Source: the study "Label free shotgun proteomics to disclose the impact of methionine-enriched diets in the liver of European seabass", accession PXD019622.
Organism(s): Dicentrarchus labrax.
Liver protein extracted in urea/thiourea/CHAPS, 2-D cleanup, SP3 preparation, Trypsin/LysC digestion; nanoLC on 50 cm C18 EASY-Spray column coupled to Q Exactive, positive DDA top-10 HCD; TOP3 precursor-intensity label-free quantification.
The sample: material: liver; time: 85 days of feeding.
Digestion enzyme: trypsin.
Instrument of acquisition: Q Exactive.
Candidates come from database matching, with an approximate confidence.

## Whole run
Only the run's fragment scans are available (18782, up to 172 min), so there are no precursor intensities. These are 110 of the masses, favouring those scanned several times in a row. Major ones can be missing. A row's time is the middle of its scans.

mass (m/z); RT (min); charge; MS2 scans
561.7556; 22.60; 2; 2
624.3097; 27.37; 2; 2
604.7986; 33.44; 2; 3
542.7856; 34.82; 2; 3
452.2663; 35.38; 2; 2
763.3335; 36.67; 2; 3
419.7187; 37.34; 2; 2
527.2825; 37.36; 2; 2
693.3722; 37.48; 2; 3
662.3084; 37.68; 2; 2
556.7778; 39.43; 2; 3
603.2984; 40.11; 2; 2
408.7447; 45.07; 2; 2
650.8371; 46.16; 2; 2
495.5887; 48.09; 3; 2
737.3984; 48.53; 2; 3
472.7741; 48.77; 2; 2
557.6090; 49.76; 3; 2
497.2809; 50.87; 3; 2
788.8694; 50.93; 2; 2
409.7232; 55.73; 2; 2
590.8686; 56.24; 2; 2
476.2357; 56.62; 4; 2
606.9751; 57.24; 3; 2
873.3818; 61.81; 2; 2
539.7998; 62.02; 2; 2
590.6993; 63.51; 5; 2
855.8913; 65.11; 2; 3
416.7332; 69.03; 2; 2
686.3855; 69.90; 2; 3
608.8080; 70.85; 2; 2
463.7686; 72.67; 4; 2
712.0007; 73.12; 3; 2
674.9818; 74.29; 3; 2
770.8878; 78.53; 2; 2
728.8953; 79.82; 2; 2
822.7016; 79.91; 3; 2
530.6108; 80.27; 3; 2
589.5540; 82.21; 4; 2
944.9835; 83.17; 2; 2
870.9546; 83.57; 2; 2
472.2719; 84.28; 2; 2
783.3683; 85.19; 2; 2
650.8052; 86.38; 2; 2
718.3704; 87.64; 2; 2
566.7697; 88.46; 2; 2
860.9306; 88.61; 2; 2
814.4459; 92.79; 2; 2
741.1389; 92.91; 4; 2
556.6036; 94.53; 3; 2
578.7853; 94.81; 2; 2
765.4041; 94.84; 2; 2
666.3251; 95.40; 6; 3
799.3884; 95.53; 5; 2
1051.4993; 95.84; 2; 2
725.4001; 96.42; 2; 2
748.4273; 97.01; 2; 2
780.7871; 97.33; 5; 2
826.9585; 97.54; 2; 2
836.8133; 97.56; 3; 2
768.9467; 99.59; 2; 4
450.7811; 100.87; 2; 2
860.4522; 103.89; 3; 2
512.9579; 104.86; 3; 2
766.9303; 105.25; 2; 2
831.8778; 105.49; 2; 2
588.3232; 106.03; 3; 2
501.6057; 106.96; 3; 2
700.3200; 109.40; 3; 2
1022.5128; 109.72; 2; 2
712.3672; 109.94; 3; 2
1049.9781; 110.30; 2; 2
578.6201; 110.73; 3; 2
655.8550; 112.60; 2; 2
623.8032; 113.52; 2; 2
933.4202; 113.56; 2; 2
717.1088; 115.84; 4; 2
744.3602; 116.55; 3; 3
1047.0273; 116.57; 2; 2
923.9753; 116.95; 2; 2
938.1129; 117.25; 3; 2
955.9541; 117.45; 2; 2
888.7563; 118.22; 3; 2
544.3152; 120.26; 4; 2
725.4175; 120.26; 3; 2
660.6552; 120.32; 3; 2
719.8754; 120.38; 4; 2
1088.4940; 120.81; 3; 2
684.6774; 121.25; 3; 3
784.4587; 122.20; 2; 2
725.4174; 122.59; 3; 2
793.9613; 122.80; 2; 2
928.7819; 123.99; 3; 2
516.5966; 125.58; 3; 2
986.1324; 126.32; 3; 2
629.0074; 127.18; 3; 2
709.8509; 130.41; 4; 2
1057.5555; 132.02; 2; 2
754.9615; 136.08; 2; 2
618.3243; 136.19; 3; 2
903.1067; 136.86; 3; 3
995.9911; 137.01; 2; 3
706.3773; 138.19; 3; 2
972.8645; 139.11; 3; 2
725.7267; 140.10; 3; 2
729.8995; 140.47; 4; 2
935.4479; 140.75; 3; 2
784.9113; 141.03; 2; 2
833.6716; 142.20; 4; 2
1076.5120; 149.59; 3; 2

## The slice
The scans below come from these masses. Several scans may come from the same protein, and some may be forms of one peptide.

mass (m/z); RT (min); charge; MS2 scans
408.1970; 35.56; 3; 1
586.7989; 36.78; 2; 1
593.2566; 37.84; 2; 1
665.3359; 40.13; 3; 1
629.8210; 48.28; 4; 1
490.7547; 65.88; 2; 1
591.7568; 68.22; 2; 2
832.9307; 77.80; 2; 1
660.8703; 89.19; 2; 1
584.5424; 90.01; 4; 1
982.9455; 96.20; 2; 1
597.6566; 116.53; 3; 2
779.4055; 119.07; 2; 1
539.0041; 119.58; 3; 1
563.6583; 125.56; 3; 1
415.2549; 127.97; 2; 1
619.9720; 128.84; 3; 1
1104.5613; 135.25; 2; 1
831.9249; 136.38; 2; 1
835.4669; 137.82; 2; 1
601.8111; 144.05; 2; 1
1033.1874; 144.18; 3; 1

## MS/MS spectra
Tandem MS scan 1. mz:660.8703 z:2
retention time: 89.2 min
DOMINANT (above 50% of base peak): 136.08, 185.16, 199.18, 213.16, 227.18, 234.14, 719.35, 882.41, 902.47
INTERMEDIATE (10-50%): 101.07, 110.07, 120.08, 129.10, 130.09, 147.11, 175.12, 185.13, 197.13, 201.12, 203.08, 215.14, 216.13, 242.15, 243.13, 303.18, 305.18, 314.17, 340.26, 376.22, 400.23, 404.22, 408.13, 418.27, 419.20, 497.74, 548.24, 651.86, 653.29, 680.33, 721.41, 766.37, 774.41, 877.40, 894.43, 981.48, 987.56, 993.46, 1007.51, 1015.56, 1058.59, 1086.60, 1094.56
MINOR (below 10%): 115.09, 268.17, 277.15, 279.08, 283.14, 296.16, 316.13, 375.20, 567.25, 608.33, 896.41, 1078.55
Sequence: RFDELLQLASK at M+1
Probability: 99%
Source protein: 4'-phosphopantetheine phosphatase (pank4, A0A8C4IEZ1)
Fragment assignments:
902.47  b7+
234.14  y2+
129.10  y1-H2O+
147.11  y1+
774.41  b6+
120.08  imm. F
130.09  y1-NH3+
305.18  y3+
101.07  imm. Q
1086.60  b9+
1015.56  b8+
548.24  b4+
216.13  y2-H2O+
419.20  b3+
1058.59  a9+
418.27  y4+
987.56  a8+
651.86  precursor-NH3++

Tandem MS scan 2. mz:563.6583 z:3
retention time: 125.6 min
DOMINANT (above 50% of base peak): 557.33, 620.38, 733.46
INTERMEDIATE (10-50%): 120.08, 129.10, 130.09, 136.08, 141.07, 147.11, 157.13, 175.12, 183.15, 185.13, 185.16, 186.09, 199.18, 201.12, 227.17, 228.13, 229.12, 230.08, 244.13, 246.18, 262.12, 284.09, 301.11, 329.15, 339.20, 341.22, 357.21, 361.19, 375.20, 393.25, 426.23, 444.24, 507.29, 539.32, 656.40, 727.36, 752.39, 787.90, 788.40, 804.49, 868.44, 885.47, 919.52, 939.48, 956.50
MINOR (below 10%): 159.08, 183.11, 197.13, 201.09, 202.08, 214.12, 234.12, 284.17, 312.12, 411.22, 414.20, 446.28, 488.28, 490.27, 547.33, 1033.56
Sequence: KDLSLVNDALLNFVK
Probability: 99%
Source protein: PDS5 cohesin associated factor B (pds5b, A0A8C4FCS7)
Fragment assignments:
620.38  y5+
557.33  b5+
733.46  y6+
507.29  y4+
230.08  int ND
129.10  y1-H2O+
656.40  b6+
147.11  y1+
228.13  int LN
804.49  y7+
157.13  int AL-CO
375.20  int LNF
885.47  b8+
120.08  imm. F
301.11  int NDA
185.13  int AL
201.12  int LS
393.25  y3+
361.19  int NFV
199.18  int LL-CO
341.22  int LLN
246.18  y2+
956.50  b9+
539.32  b5-H2O+
262.12  int NF
357.21  b3+
919.52  y8+
227.17  int LL
426.23  b4-H2O+
130.09  y1-NH3+
244.13  b2+
329.15  int VND
868.44  b8-NH3+
444.24  b4+
339.20  b3-H2O+
939.48  b9-NH3+
229.12  int DL
488.28  int LLNF
490.27  y4-NH3+
183.11  int LS-H2O
202.08  int ND-CO
214.12  int VN
414.20  int NDAL
234.12  int NF-CO
197.13  y3++
1033.56  y9+

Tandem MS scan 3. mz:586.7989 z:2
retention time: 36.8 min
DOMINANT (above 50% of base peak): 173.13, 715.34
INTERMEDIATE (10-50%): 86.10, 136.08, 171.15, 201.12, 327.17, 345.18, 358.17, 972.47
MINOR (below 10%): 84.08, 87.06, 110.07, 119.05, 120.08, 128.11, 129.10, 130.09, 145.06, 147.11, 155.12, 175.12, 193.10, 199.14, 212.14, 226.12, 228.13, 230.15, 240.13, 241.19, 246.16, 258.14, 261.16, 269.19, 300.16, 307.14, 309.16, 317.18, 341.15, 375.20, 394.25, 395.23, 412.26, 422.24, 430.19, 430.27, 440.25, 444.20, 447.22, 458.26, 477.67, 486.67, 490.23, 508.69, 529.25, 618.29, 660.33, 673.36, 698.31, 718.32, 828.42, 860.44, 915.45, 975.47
Sequence: SLGSIPQDEAR
Probability: 99%
Source protein: ACB domain-containing protein (eci2, A0A8P4KHU5)
Fragment assignments:
715.34  y6+
173.13  a2+
86.10  imm. L/I
201.12  b2+
327.17  b4-H2O+
972.47  y9+
345.18  b4+
358.17  y6++
258.14  b3+
440.25  b5-H2O+
375.20  y3+
828.42  y7+
246.16  y2+
240.13  b3-H2O+
175.12  y1+
430.27  a5+
226.12  int PQ
698.31  y6-NH3+
915.45  y8+
490.23  y4+
341.15  int PQD
145.06  int GS
317.18  a4+
458.26  b5+
618.29  y5+
230.15  a3+

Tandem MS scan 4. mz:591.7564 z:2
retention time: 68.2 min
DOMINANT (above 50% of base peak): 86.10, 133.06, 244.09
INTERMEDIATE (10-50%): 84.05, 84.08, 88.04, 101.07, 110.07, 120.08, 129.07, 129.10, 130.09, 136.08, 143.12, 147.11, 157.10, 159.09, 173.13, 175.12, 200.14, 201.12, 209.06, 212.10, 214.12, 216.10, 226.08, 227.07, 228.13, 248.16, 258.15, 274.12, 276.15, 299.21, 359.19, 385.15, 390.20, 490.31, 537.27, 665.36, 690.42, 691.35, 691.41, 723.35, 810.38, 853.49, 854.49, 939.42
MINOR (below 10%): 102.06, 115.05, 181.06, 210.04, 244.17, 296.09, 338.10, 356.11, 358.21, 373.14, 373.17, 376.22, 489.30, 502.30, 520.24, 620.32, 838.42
Sequence: DQESWFNEK
Probability: 99%
Source protein: Keratin 93 (krt94, A0A8C4ILG3) (or a close relative)
Fragment assignments:
244.09  b2+
537.27  y4+
88.04  a1+
227.07  b2-NH3+
810.38  y6+
120.08  imm. F
390.20  y3+
129.10  y1-H2O+
159.09  imm. W
147.11  y1+
84.08  imm. K-NH3
84.05  imm. E-H2O
226.08  b2-H2O+
939.42  y7+
723.35  y5+
258.15  y2-H2O+
101.07  imm. Q
216.10  a2+
276.15  y2+
130.09  y1-NH3+
356.11  b3-NH3+
373.17  y3-NH3+
520.24  y4-NH3+
373.14  b3+
102.06  imm. E

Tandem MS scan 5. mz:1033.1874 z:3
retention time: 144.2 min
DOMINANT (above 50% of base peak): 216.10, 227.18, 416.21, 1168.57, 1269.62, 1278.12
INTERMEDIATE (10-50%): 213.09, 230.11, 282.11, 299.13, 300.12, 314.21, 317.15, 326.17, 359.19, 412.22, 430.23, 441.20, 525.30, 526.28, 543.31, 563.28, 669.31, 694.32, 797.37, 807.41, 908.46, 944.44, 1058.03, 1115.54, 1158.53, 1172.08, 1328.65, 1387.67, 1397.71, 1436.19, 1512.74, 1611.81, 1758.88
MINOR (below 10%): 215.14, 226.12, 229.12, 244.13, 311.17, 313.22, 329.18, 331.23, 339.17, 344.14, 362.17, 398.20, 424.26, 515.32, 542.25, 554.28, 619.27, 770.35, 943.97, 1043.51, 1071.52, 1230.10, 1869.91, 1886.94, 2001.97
Sequence: LLSQTPDIDLDQFVDKTPYTIMFGPDK
Probability: 99%
Source protein: Calnexin (canx, A0A8C4NQV1)
Fragment assignments:
1168.57  y10+
1278.12  y22++
216.10  int SQ
416.21  y4+
227.18  b2+
1269.62  y11+
694.32  y6+
563.28  y5+
317.15  int SQT
213.09  int PD
1512.74  y13+
441.20  int PDID
299.13  int SQT-H2O
1397.71  y12+
359.19  y3+
669.31  int PDIDLD
1328.65  y23++
1611.81  y14+
543.31  b5+
908.46  y8+
525.30  b5-H2O+
1758.88  y15+
1172.08  y20++
1115.54  y19++
1436.19  y25++
526.28  b5-NH3+
807.41  y7+
314.21  b3+
430.23  int LSQT
326.17  int PDI
230.11  int QT
1058.03  y18++
1886.94  y16+
311.17  int LSQ-H2O
215.14  int TI
554.28  int PDIDL
2001.97  y17+
424.26  b4-H2O+
329.18  int LSQ
229.12  int DI
244.13  y2-H2O+
515.32  a5+
362.17  int FVD
943.97  y16++
1869.91  y16-NH3+
344.14  int DID
1071.52  y9+
398.20  y4-H2O+

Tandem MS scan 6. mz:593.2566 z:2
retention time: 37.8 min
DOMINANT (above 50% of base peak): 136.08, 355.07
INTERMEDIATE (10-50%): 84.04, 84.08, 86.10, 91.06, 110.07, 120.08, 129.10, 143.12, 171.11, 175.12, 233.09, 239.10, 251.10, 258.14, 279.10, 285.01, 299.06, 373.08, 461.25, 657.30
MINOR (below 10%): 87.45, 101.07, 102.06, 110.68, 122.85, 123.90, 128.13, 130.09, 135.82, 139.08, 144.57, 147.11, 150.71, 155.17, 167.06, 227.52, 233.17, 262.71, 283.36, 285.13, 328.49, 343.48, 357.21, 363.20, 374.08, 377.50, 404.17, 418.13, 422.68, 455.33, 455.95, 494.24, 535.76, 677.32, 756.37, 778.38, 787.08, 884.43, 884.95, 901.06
Sequence: YDETTDWQK
Probability: 99%
Source protein: Methionine-R-sulfoxide reductase B2, mitochondrial (armc3, A0A8C4NMI6)
Fragment assignments:
136.08  imm. Y
129.10  y1-H2O+
279.10  b2+
251.10  a2+
84.08  imm. K-NH3
84.04  imm. E-H2O
258.14  y2-NH3+
461.25  y3+
102.06  imm. E
147.11  y1+
130.09  y1-NH3+
677.32  y5+
101.07  imm. Q
778.38  y6+
Looks chimeric with: VAEQVYMSTR [z=2] - b2+ 171.11, y1+ 175.12, y3+ 363.20, y4+ 494.24, y5+ 657.30, y6+ 756.37, y7+ 884.43

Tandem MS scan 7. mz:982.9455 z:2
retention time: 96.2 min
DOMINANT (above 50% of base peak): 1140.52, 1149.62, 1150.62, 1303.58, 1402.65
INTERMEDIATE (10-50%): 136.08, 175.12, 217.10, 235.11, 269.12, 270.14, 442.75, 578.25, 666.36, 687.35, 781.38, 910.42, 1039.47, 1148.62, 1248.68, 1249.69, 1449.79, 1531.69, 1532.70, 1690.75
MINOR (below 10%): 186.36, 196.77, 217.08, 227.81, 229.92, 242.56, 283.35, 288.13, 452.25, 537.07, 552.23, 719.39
Sequence: GAFSAEVYTEEDAASYVR
Probability: 99%
Source protein: cAMP-dependent protein kinase type I-alpha regulatory subunit (A0A8C4NPW5)
Fragment assignments:
1303.58  y11+
1140.52  y10+
1402.65  y12+
666.36  y6+
1039.47  y9+
910.42  y8+
1532.70  y13+ iso1
781.38  y7+
136.08  imm. Y
1531.69  y13+
175.12  y1+
235.11  int FS
217.10  int FS-H2O

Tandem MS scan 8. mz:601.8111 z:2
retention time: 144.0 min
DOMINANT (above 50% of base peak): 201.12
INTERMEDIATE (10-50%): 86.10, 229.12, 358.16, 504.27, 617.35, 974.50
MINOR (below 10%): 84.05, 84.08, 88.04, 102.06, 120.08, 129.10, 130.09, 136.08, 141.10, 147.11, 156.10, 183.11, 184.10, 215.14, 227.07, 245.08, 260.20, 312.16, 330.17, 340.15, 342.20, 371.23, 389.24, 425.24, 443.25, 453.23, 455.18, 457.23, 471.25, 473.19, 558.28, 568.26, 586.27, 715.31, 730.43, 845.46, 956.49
Sequence: DIEDIIDELK
Probability: 99%
Source protein: NADH dehydrogenase [ubiquinone] flavoprotein 2, mitochondrial (A0A8P4GJ40)
Fragment assignments:
201.12  a2+
86.10  imm. L/I
229.12  b2+
974.50  y8+
617.35  y5+
504.27  y4+
358.16  b3+
845.46  y7+
260.20  y2+
245.08  int ED
730.43  y6+
473.19  b4+
371.23  y3-H2O+
147.11  y1+
389.24  y3+
586.27  b5+
471.25  int IEDI
956.49  y8-H2O+
102.06  imm. E
88.04  a1+
129.10  y1-H2O+
340.15  b3-H2O+
130.09  y1-NH3+
84.08  imm. K-NH3
342.20  int DII
568.26  b5-H2O+
457.23  int DIID
227.07  int ED-H2O
84.05  imm. E-H2O
558.28  a5+
330.17  a3+
455.18  b4-H2O+

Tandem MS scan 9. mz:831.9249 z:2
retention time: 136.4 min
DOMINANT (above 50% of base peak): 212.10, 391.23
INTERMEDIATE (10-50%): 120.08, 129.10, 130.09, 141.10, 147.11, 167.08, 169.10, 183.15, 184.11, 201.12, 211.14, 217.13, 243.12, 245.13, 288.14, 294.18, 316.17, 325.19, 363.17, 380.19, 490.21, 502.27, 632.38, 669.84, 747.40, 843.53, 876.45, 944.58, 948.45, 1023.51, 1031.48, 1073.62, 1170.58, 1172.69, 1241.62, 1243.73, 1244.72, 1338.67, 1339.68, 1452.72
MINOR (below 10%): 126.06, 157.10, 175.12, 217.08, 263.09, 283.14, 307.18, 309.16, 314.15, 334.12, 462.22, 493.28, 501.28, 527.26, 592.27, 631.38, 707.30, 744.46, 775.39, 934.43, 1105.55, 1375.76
Sequence: IPNPAFFEDLQPFK
Probability: 90%
Source protein: Calnexin (canx, A0A8C4NQV1)
Fragment assignments:
391.23  y3+
212.10  int PN
1339.68  y11+ iso1
1338.67  y11+
1023.51  y8+
1170.58  y9+
129.10  y1-H2O+
169.10  int PA
120.08  imm. F
211.14  b2+
147.11  y1+
184.11  int PN-CO
876.45  y7+
632.38  y5+
183.15  a2+
325.19  b3+
245.13  int PF
316.17  int PAF
217.13  int PF-CO
130.09  y1-NH3+
294.18  y2+
669.84  y11++
141.10  int PA-CO
1031.48  b9+
380.19  int PNPA
502.27  y4-NH3+
747.40  y6+
1452.72  y12+
1241.62  y10+
493.28  b5+
527.26  int PNPAF
707.30  int PAFFED
283.14  int NPA
501.28  y4-H2O+
775.39  y13++
307.18  b3-H2O+
309.16  int PNP
592.27  int PAFFE
Looks chimeric with: GVMMAVETVINELKK [z=2] - b2+ 157.10, b3+ 288.14, b5+ 490.21, y5+ 631.38, y6+ 744.46, y7+ 843.53, y8+ 944.58, y9+ 1073.62, y10+ 1172.69, y11+ 1243.73

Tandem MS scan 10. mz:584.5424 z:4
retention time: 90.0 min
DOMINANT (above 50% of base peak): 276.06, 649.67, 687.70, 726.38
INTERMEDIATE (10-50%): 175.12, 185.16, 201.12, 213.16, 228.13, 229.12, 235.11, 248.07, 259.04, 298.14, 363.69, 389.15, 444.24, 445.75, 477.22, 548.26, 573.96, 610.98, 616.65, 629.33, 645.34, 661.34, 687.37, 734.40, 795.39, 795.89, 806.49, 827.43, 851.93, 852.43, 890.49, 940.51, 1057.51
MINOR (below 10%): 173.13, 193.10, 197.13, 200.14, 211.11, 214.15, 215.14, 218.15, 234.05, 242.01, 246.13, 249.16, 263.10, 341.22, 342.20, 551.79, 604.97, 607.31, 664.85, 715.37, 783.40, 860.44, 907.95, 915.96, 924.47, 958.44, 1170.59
Sequence: DC[+57.0215]IVQLC[+57.0215]TSRPDRPMAFLR
Probability: 90%
Source protein: cAMP-dependent protein kinase type I-alpha regulatory subunit (A0A8C4NPW5)
Fragment assignments:
276.06  b2+
649.67  y16+++
687.70  y17+++ iso1
175.12  y1+
687.37  y17+++
734.40  y6+
616.65  y15+++
248.07  a2+
185.16  int IV-CO
445.75  y7++
389.15  b3+
228.13  int VQ
852.43  y14-NH3++ iso1
795.89  y13-NH3++ iso1
795.39  y13-NH3++
851.93  y14-NH3++
573.96  y14+++
213.16  int IV
915.96  y15-NH3++
715.37  y12-NH3++
341.22  int IVQ
200.14  int VQ-CO
664.85  y11-NH3++
551.79  y9++
860.44  y14++
924.47  y15++
Looks chimeric with: DILTPPDLER [z=2] - b2+ 229.12, b3+ 342.20, y5+ 629.33, y6+ 726.38, y7+ 827.43, y8+ 940.51

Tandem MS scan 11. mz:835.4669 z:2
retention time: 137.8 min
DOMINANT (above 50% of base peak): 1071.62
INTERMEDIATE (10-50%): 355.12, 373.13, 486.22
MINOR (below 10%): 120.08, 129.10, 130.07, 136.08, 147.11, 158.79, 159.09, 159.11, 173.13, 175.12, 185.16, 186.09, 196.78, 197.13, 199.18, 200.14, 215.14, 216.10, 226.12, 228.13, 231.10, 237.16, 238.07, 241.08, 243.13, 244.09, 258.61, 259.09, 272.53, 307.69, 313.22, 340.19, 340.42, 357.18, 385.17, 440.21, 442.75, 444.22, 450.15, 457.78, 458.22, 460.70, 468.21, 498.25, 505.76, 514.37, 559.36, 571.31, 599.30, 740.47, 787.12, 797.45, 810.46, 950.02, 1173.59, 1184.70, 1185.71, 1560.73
Sequence: EENLIPYAPELLIR
Probability: 90%
Source protein: ER membrane protein complex subunit 1 (A0A8P4KGG6)
Fragment assignments:
1071.62  y9+
355.12  b3-H2O+
373.13  b3+
486.22  b4+
468.21  b4-H2O+
458.22  a4+
200.14  int NL-CO
175.12  y1+
241.08  b2-H2O+
1185.71  y10+ iso1
1184.70  y10+
136.08  imm. Y
259.09  b2+
228.13  int NL
740.47  y6+
216.10  int EN-CO
340.19  int PEL
599.30  b5+
215.14  int EL-CO
514.37  y4+
571.31  a5+
244.09  int EN
243.13  int EL
357.18  int ENL
231.10  a2+

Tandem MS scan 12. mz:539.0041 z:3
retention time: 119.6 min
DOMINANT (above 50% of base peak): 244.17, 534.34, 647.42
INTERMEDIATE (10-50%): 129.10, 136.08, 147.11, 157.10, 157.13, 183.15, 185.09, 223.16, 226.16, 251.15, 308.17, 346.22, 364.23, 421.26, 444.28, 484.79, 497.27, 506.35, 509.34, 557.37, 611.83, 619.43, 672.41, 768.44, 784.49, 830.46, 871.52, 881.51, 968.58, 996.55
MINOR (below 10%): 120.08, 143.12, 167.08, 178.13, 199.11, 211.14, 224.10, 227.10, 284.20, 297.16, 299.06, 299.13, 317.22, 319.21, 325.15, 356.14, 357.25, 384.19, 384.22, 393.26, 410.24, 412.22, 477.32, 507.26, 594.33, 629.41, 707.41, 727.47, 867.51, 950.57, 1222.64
Sequence: HLLIGLPSGGILSLPK
Probability: 99%
Source protein: ER membrane protein complex subunit 1 (A0A8P4KGG6)
Fragment assignments:
534.34  b5+
244.17  y2+
647.42  b6+
251.15  b2+
871.52  y9+
784.49  y8+
484.79  y10++
183.15  int LP-CO
619.43  a6+
364.23  b3+
557.37  y5+
223.16  a2+
506.35  a5+
157.10  int PS-CO
147.11  y1+
444.28  y4+
346.22  b3-H2O+
185.09  int PS
968.58  y10+
129.10  y1-H2O+
226.16  y2-H2O+
211.14  int LP
357.25  y3+
477.32  b4+
950.57  y10-H2O+
412.22  int PSGGI
284.20  int LIG
727.47  y7+
299.13  int PSGG
629.41  b6-H2O+
167.08  int PS-H2O

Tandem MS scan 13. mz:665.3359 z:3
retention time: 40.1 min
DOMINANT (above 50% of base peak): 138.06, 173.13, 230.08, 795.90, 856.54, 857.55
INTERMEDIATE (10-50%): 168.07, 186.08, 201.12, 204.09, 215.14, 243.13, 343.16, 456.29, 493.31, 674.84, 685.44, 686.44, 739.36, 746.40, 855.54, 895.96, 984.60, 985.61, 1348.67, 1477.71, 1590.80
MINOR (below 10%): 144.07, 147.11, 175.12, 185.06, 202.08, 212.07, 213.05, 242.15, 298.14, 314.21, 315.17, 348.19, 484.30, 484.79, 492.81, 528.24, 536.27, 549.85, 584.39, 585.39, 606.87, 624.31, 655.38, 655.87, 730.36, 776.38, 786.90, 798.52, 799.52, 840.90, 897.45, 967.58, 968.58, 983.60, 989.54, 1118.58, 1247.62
Sequence: SLLETEESRPISTGGSK and O-linked sugar of composition HexNAc1 (+203.079 Da), position not fixed by the fragments
Probability: 90%
Source protein: Keratin 93 (krt94, A0A8C4ILG3) (or a close relative)
Fragment assignments:
173.13  a2+
138.06  HexNAc fragment
795.90  y15++
201.12  b2+
739.36  y14++
204.09  HexNAc
674.84  y13++
1590.80  y15+
1477.71  y14+
1348.67  y13+
168.07  HexNAc-2H2O
186.08  HexNAc-H2O
895.96  Y0++
243.13  int LE
746.40  y8+
215.14  int LE-CO
144.07  HexNAc fragment
989.54  y10+
314.21  b3+
730.36  y14-H2O++
536.27  y6+
1247.62  y12+
786.90  y15-H2O++
624.31  y12++
1118.58  y11+
202.08  int GGS
348.19  y4+
147.11  y1+

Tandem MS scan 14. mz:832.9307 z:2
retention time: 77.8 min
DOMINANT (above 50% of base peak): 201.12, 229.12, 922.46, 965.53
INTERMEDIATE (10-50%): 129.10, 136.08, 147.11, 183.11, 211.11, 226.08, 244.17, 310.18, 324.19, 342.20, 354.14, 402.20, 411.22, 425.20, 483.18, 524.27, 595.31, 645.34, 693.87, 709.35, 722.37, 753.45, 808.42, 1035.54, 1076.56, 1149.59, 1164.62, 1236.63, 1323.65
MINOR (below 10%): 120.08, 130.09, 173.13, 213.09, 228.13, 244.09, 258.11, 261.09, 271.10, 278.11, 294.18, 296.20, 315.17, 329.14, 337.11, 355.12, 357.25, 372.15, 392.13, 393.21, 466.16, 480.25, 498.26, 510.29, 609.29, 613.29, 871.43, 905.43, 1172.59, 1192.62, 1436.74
Sequence: EVLSSNINVNAVDYK
Probability: 99%
Source protein: Ankyrin repeat domain 22 (ankrd22, A0A8P4G5E8)
Fragment assignments:
201.12  a2+
229.12  b2+
922.46  y8+
310.18  y2+
709.35  y6+
1323.65  y12+
425.20  y3+
324.19  b3-H2O+
1236.63  y11+
136.08  imm. Y
211.11  b2-H2O+
129.10  y1-H2O+
147.11  y1+
595.31  y5+
411.22  b4-H2O+
1149.59  y10+
808.42  y7+
1035.54  y9+
524.27  y4+
342.20  b3+
402.20  int LSSN
1436.74  y13+
130.09  y1-NH3+
228.13  int NI
315.17  int SNI
905.43  y8-NH3+
498.26  b5-H2O+

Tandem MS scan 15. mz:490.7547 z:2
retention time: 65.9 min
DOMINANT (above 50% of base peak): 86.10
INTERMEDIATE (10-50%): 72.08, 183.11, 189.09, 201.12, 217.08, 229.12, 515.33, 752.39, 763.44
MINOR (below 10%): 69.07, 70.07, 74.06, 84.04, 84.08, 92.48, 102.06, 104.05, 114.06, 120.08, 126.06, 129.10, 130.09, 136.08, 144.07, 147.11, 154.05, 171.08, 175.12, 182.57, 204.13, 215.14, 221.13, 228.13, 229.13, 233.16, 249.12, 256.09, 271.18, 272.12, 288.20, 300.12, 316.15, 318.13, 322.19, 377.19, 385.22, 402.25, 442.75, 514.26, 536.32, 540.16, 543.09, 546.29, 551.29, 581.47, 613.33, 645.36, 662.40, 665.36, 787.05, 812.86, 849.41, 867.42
Sequence: IDSETLFR
Probability: 99%
Source protein: GDP-mannose pyrophosphorylase Aa (gmppaa, A0A8C4I1U1)
Fragment assignments:
86.10  imm. L/I
752.39  y6+
229.12  b2+
201.12  a2+
536.32  y4+
175.12  y1+
120.08  imm. F
867.42  y7+
300.12  int SET-H2O
84.04  imm. E-H2O
102.06  imm. E
322.19  y2+
318.13  int SET
74.06  imm. T
849.41  y7-H2O+
665.36  y5+
316.15  b3+

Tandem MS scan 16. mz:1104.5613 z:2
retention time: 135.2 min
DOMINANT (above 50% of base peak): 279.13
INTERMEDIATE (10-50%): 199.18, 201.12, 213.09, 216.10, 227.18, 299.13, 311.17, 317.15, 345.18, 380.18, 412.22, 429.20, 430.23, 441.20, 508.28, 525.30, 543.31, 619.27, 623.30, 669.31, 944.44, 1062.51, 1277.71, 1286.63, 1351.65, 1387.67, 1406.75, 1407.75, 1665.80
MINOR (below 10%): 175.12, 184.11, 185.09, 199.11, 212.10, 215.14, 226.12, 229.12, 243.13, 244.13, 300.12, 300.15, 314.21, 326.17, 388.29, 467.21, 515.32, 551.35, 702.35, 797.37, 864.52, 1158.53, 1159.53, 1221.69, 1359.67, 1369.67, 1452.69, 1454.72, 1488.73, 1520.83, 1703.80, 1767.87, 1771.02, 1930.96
Relative to scan 5, the neutral mass is about 889.43 Da lighter. Shared peaks include scan 5's b2+, b3+ and b5+. Shifted by that mass: scan 5's y10+ to 279.13 (y2+ here), y11+ to 380.18 (y3+ here), y12+ to 508.28 (y4+ here), y13+ to 623.30 (y5+ here).
Sequence: LLSQTPDIDLDQFVDKTPY
Probability: 90%
Source protein: Calnexin (canx, A0A8C4NQV1)
Fragment assignments:
279.13  y2+
1665.80  y14+
199.18  a2+
317.15  int SQT
227.18  b2+
669.31  int PDIDLD
543.31  b5+
525.30  b5-H2O+
441.20  int PDID
299.13  int SQT-H2O
508.28  y4+
345.18  int DKT
430.23  int LSQT
623.30  y5+
380.18  y3+
326.17  int PDI
314.21  b3+
515.32  a5+

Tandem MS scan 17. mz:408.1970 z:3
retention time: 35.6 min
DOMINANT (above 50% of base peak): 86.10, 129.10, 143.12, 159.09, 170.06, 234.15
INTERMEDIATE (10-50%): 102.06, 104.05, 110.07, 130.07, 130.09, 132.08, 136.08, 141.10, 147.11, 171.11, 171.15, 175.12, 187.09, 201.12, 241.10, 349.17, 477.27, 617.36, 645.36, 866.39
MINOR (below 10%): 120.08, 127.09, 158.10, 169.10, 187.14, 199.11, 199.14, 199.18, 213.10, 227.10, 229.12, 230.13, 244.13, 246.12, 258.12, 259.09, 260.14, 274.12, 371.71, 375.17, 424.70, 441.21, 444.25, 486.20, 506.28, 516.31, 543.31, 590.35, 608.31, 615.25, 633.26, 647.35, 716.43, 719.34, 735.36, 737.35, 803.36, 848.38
Sequence: WAVEEMKDSK
Probability: 99%
Source protein: Calnexin (canx, A0A8C4NQV1)
Fragment assignments:
129.10  y1-H2O+
159.09  imm. W
234.15  y2+
147.11  y1+
102.06  imm. E
130.09  y1-NH3+
866.39  y7+
477.27  y4+
349.17  y3+
104.05  imm. M
608.31  y5+
230.13  a2+
737.35  y6+
848.38  y7-H2O+
258.12  b2+
424.70  y7-H2O++
375.17  int MKD
719.34  y6-H2O+

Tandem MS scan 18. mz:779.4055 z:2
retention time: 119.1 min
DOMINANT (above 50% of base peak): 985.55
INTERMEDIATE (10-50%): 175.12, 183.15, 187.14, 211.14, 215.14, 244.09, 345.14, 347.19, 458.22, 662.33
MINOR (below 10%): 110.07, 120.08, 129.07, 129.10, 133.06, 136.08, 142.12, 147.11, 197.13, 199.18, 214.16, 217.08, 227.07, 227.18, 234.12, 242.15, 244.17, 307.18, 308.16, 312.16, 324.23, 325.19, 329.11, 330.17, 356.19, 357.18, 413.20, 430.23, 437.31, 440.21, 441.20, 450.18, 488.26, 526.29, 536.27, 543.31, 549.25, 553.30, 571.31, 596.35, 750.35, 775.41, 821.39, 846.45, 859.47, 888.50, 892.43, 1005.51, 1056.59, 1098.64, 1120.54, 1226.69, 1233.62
Sequence: NPILDLAAFDQQGR
Probability: 99%
Source protein: Nucleoporin 210 (nup210, A0A8P4KN20)
Fragment assignments:
175.12  y1+
325.19  b3+
120.08  imm. F
892.43  y8+
1120.54  y10+
821.39  y7+
1233.62  y11+
488.26  y4+
1005.51  y9+
536.27  b5-NH3+
553.30  b5+
308.16  b3-NH3+
750.35  y6+
307.18  b3-H2O+

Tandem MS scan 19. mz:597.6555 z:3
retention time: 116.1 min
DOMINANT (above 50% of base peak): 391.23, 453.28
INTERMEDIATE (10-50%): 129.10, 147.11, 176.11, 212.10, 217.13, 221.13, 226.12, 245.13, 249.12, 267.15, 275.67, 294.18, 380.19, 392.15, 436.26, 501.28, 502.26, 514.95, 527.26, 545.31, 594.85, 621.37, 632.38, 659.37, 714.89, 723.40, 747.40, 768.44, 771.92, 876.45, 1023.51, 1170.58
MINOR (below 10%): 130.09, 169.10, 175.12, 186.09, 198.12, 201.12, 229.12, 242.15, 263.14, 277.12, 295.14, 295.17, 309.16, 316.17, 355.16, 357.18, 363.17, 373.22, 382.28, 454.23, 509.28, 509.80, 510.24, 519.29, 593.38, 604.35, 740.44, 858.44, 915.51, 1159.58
Against scan 9, this peptide measures about 128.11 Da heavier. The peaks in common include scan 9's y1+, y2+, y3+, y5+, y6+, y7+, y8+ and y9+. Shifted by that mass: that scan's b5+ to 621.37 (b6+ here), b9+ to 1159.58 (b10+ here).
Sequence: KIPNPAFFEDLQPFK
Probability: 99%
Source protein: Calnexin (canx, A0A8C4NQV1)
Fragment assignments:
453.28  b4+
391.23  y3+
212.10  int PN
129.10  y1-H2O+
876.45  y7+
747.40  y6+
621.37  b6+
1023.51  y8+
380.19  int PNPA
1170.58  y9+
502.26  y4-NH3+
147.11  y1+
436.26  b4-NH3+
768.44  b7+
226.12  int QP
217.13  int PF-CO
294.18  y2+
249.12  int FE-CO
275.67  b5++
245.13  int PF
392.15  int FED
632.38  y5+
267.15  int FF-CO
527.26  int PNPAF
501.28  y4-H2O+
277.12  int FE
201.12  int DL-CO
316.17  int PAF
740.44  a7+
295.14  int FF
130.09  y1-NH3+
604.35  b6-NH3+
858.44  y7-H2O+
593.38  a6+
1159.58  b10+
169.10  int PA
309.16  int PNP
357.18  int DLQ
198.12  int QP-CO
229.12  int DL
454.23  int DLQP
373.22  y3-H2O+
519.29  y4+
915.51  b8+
242.15  int LQ

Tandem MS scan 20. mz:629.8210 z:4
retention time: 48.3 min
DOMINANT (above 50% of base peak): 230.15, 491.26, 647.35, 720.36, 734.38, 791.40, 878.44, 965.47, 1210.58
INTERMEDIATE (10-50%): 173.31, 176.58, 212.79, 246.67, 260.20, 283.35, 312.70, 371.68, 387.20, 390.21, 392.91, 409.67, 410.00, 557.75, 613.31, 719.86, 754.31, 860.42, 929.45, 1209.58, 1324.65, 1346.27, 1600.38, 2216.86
Sequence: KTPVKEPNSENVDISSGSGVTGWK
Probability: 90%
Source protein: small monomeric GTPase (rab10, A0A8P4K5R2)
Fragment assignments:
491.26  y4+
791.40  y8+
965.47  y10+
878.44  y9+
647.35  y6+
720.36  b13++ iso1
734.38  y7+
230.15  b2+
390.21  y3+
719.86  b13++
387.20  y8-H2O++
860.42  y9-H2O+

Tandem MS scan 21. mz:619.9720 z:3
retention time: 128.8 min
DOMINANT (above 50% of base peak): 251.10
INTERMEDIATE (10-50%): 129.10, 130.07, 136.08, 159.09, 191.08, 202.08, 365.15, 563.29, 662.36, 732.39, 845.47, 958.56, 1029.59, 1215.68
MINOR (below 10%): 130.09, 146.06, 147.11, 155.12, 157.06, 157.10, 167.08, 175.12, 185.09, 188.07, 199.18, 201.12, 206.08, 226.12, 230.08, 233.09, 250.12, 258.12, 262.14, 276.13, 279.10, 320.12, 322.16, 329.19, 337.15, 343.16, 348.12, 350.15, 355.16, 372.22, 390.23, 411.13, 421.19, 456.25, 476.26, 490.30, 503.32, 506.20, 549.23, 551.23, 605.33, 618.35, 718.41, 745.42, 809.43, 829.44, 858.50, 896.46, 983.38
Sequence: DYSNYWAIINDLKDK
Probability: 99%
Source protein: Keratin 93 (krt94, A0A8C4ILG3) (or a close relative)
Fragment assignments:
251.10  a2+
136.08  imm. Y
202.08  int SN
1029.59  y9+
845.47  y7+
732.39  y6+
958.56  y8+
159.09  imm. W
129.10  y1-H2O+
365.15  int YSN
1215.68  y10+
279.10  b2+
503.32  y4+
343.16  int IND
262.14  y2+
258.12  int WA
390.23  y3+
350.15  int YW
618.35  y5+
147.11  y1+
322.16  int YW-CO
421.19  int YWA
130.09  y1-NH3+
551.23  int SNYW
348.12  b3-H2O+
230.08  int ND
372.22  y3-H2O+
456.25  int IIND

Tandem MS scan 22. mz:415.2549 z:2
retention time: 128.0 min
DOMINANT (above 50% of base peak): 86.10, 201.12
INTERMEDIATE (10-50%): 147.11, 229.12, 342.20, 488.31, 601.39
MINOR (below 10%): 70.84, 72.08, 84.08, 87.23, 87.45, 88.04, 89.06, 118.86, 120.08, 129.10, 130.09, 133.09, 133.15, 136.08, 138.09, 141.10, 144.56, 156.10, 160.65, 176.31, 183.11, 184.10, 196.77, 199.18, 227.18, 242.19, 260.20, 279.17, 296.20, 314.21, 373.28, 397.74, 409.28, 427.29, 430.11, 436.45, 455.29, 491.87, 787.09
Sequence: DLLDLIK
Probability: 95%
Source protein: PDS5 cohesin associated factor B (pds5b, A0A8C4FCS7)
Fragment assignments:
201.12  a2+
86.10  imm. L/I
601.39  y5+
229.12  b2+
342.20  b3+
147.11  y1+
488.31  y4+
260.20  y2+
130.09  y1-NH3+
373.28  y3+
129.10  y1-H2O+
84.08  imm. K-NH3
199.18  int LL-CO
88.04  a1+
242.19  y2-H2O+
314.21  a3+
227.18  int LL
455.29  int LLDL

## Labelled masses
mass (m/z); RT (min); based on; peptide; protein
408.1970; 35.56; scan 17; WAVEEMKDSK; canx
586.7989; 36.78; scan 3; SLGSIPQDEAR; eci2
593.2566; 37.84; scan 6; YDETTDWQK; armc3
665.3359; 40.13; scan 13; SLLETEESRPISTGGSK with O-linked sugar of composition HexNAc1 (+203.079 Da); the site is not settled; krt94 (or a close relative)
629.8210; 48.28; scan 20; KTPVKEPNSENVDISSGSGVTGWK; rab10
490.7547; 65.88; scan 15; IDSETLFR; gmppaa
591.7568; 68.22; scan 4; DQESWFNEK; krt94 (or a close relative)
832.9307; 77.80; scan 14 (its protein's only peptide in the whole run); EVLSSNINVNAVDYK; ankrd22 (rests on one peptide)
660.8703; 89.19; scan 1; RFDELLQLASK at M+1; pank4
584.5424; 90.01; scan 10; DC[+57.0215]IVQLC[+57.0215]TSRPDRPMAFLR; cAMP-dependent protein kinase type I-alpha regulatory subunit (A0A8C4NPW5)
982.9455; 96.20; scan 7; GAFSAEVYTEEDAASYVR; cAMP-dependent protein kinase type I-alpha regulatory subunit (A0A8C4NPW5)
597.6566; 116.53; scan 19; KIPNPAFFEDLQPFK; canx
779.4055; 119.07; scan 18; NPILDLAAFDQQGR; nup210
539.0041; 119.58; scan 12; HLLIGLPSGGILSLPK; ER membrane protein complex subunit 1 (A0A8P4KGG6)
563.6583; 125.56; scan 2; KDLSLVNDALLNFVK; pds5b
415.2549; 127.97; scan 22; DLLDLIK; pds5b
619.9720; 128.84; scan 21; DYSNYWAIINDLKDK; krt94 (or a close relative)
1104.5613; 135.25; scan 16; LLSQTPDIDLDQFVDKTPY; canx
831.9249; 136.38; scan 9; IPNPAFFEDLQPFK; canx
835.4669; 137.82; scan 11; EENLIPYAPELLIR; ER membrane protein complex subunit 1 (A0A8P4KGG6)
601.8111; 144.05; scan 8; DIEDIIDELK; NADH dehydrogenase [ubiquinone] flavoprotein 2, mitochondrial (A0A8P4GJ40)
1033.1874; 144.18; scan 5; LLSQTPDIDLDQFVDKTPYTIMFGPDK; canx

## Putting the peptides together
- Scans 2 and 22: 2 peptides of PDS5 cohesin associated factor B (pds5b, A0A8C4FCS7). These scans cover residues 380-394 and 508-514 of its 1404 residues.
- Scans 4, 13 and 21: 3 peptides of Keratin 93 (krt94, A0A8C4ILG3). These scans cover residues 126-140, 266-274 and 382-398 of its 410 residues.
- Scans 5, 9, 16, 17 and 19: 5 peptides of Calnexin (canx, A0A8C4NQV1). These scans cover residues 125-134, 188-214 and 422-436 of its 662 residues.
- Scans 7 and 10: 2 peptides of cAMP-dependent protein kinase type I-alpha regulatory subunit (A0A8C4NPW5). These scans cover residues 68-86 and 133-150 of its 416 residues.
- Scans 11 and 12: 2 peptides of ER membrane protein complex subunit 1 (A0A8P4KGG6). These scans cover residues 843-858 and 875-888 of its 976 residues.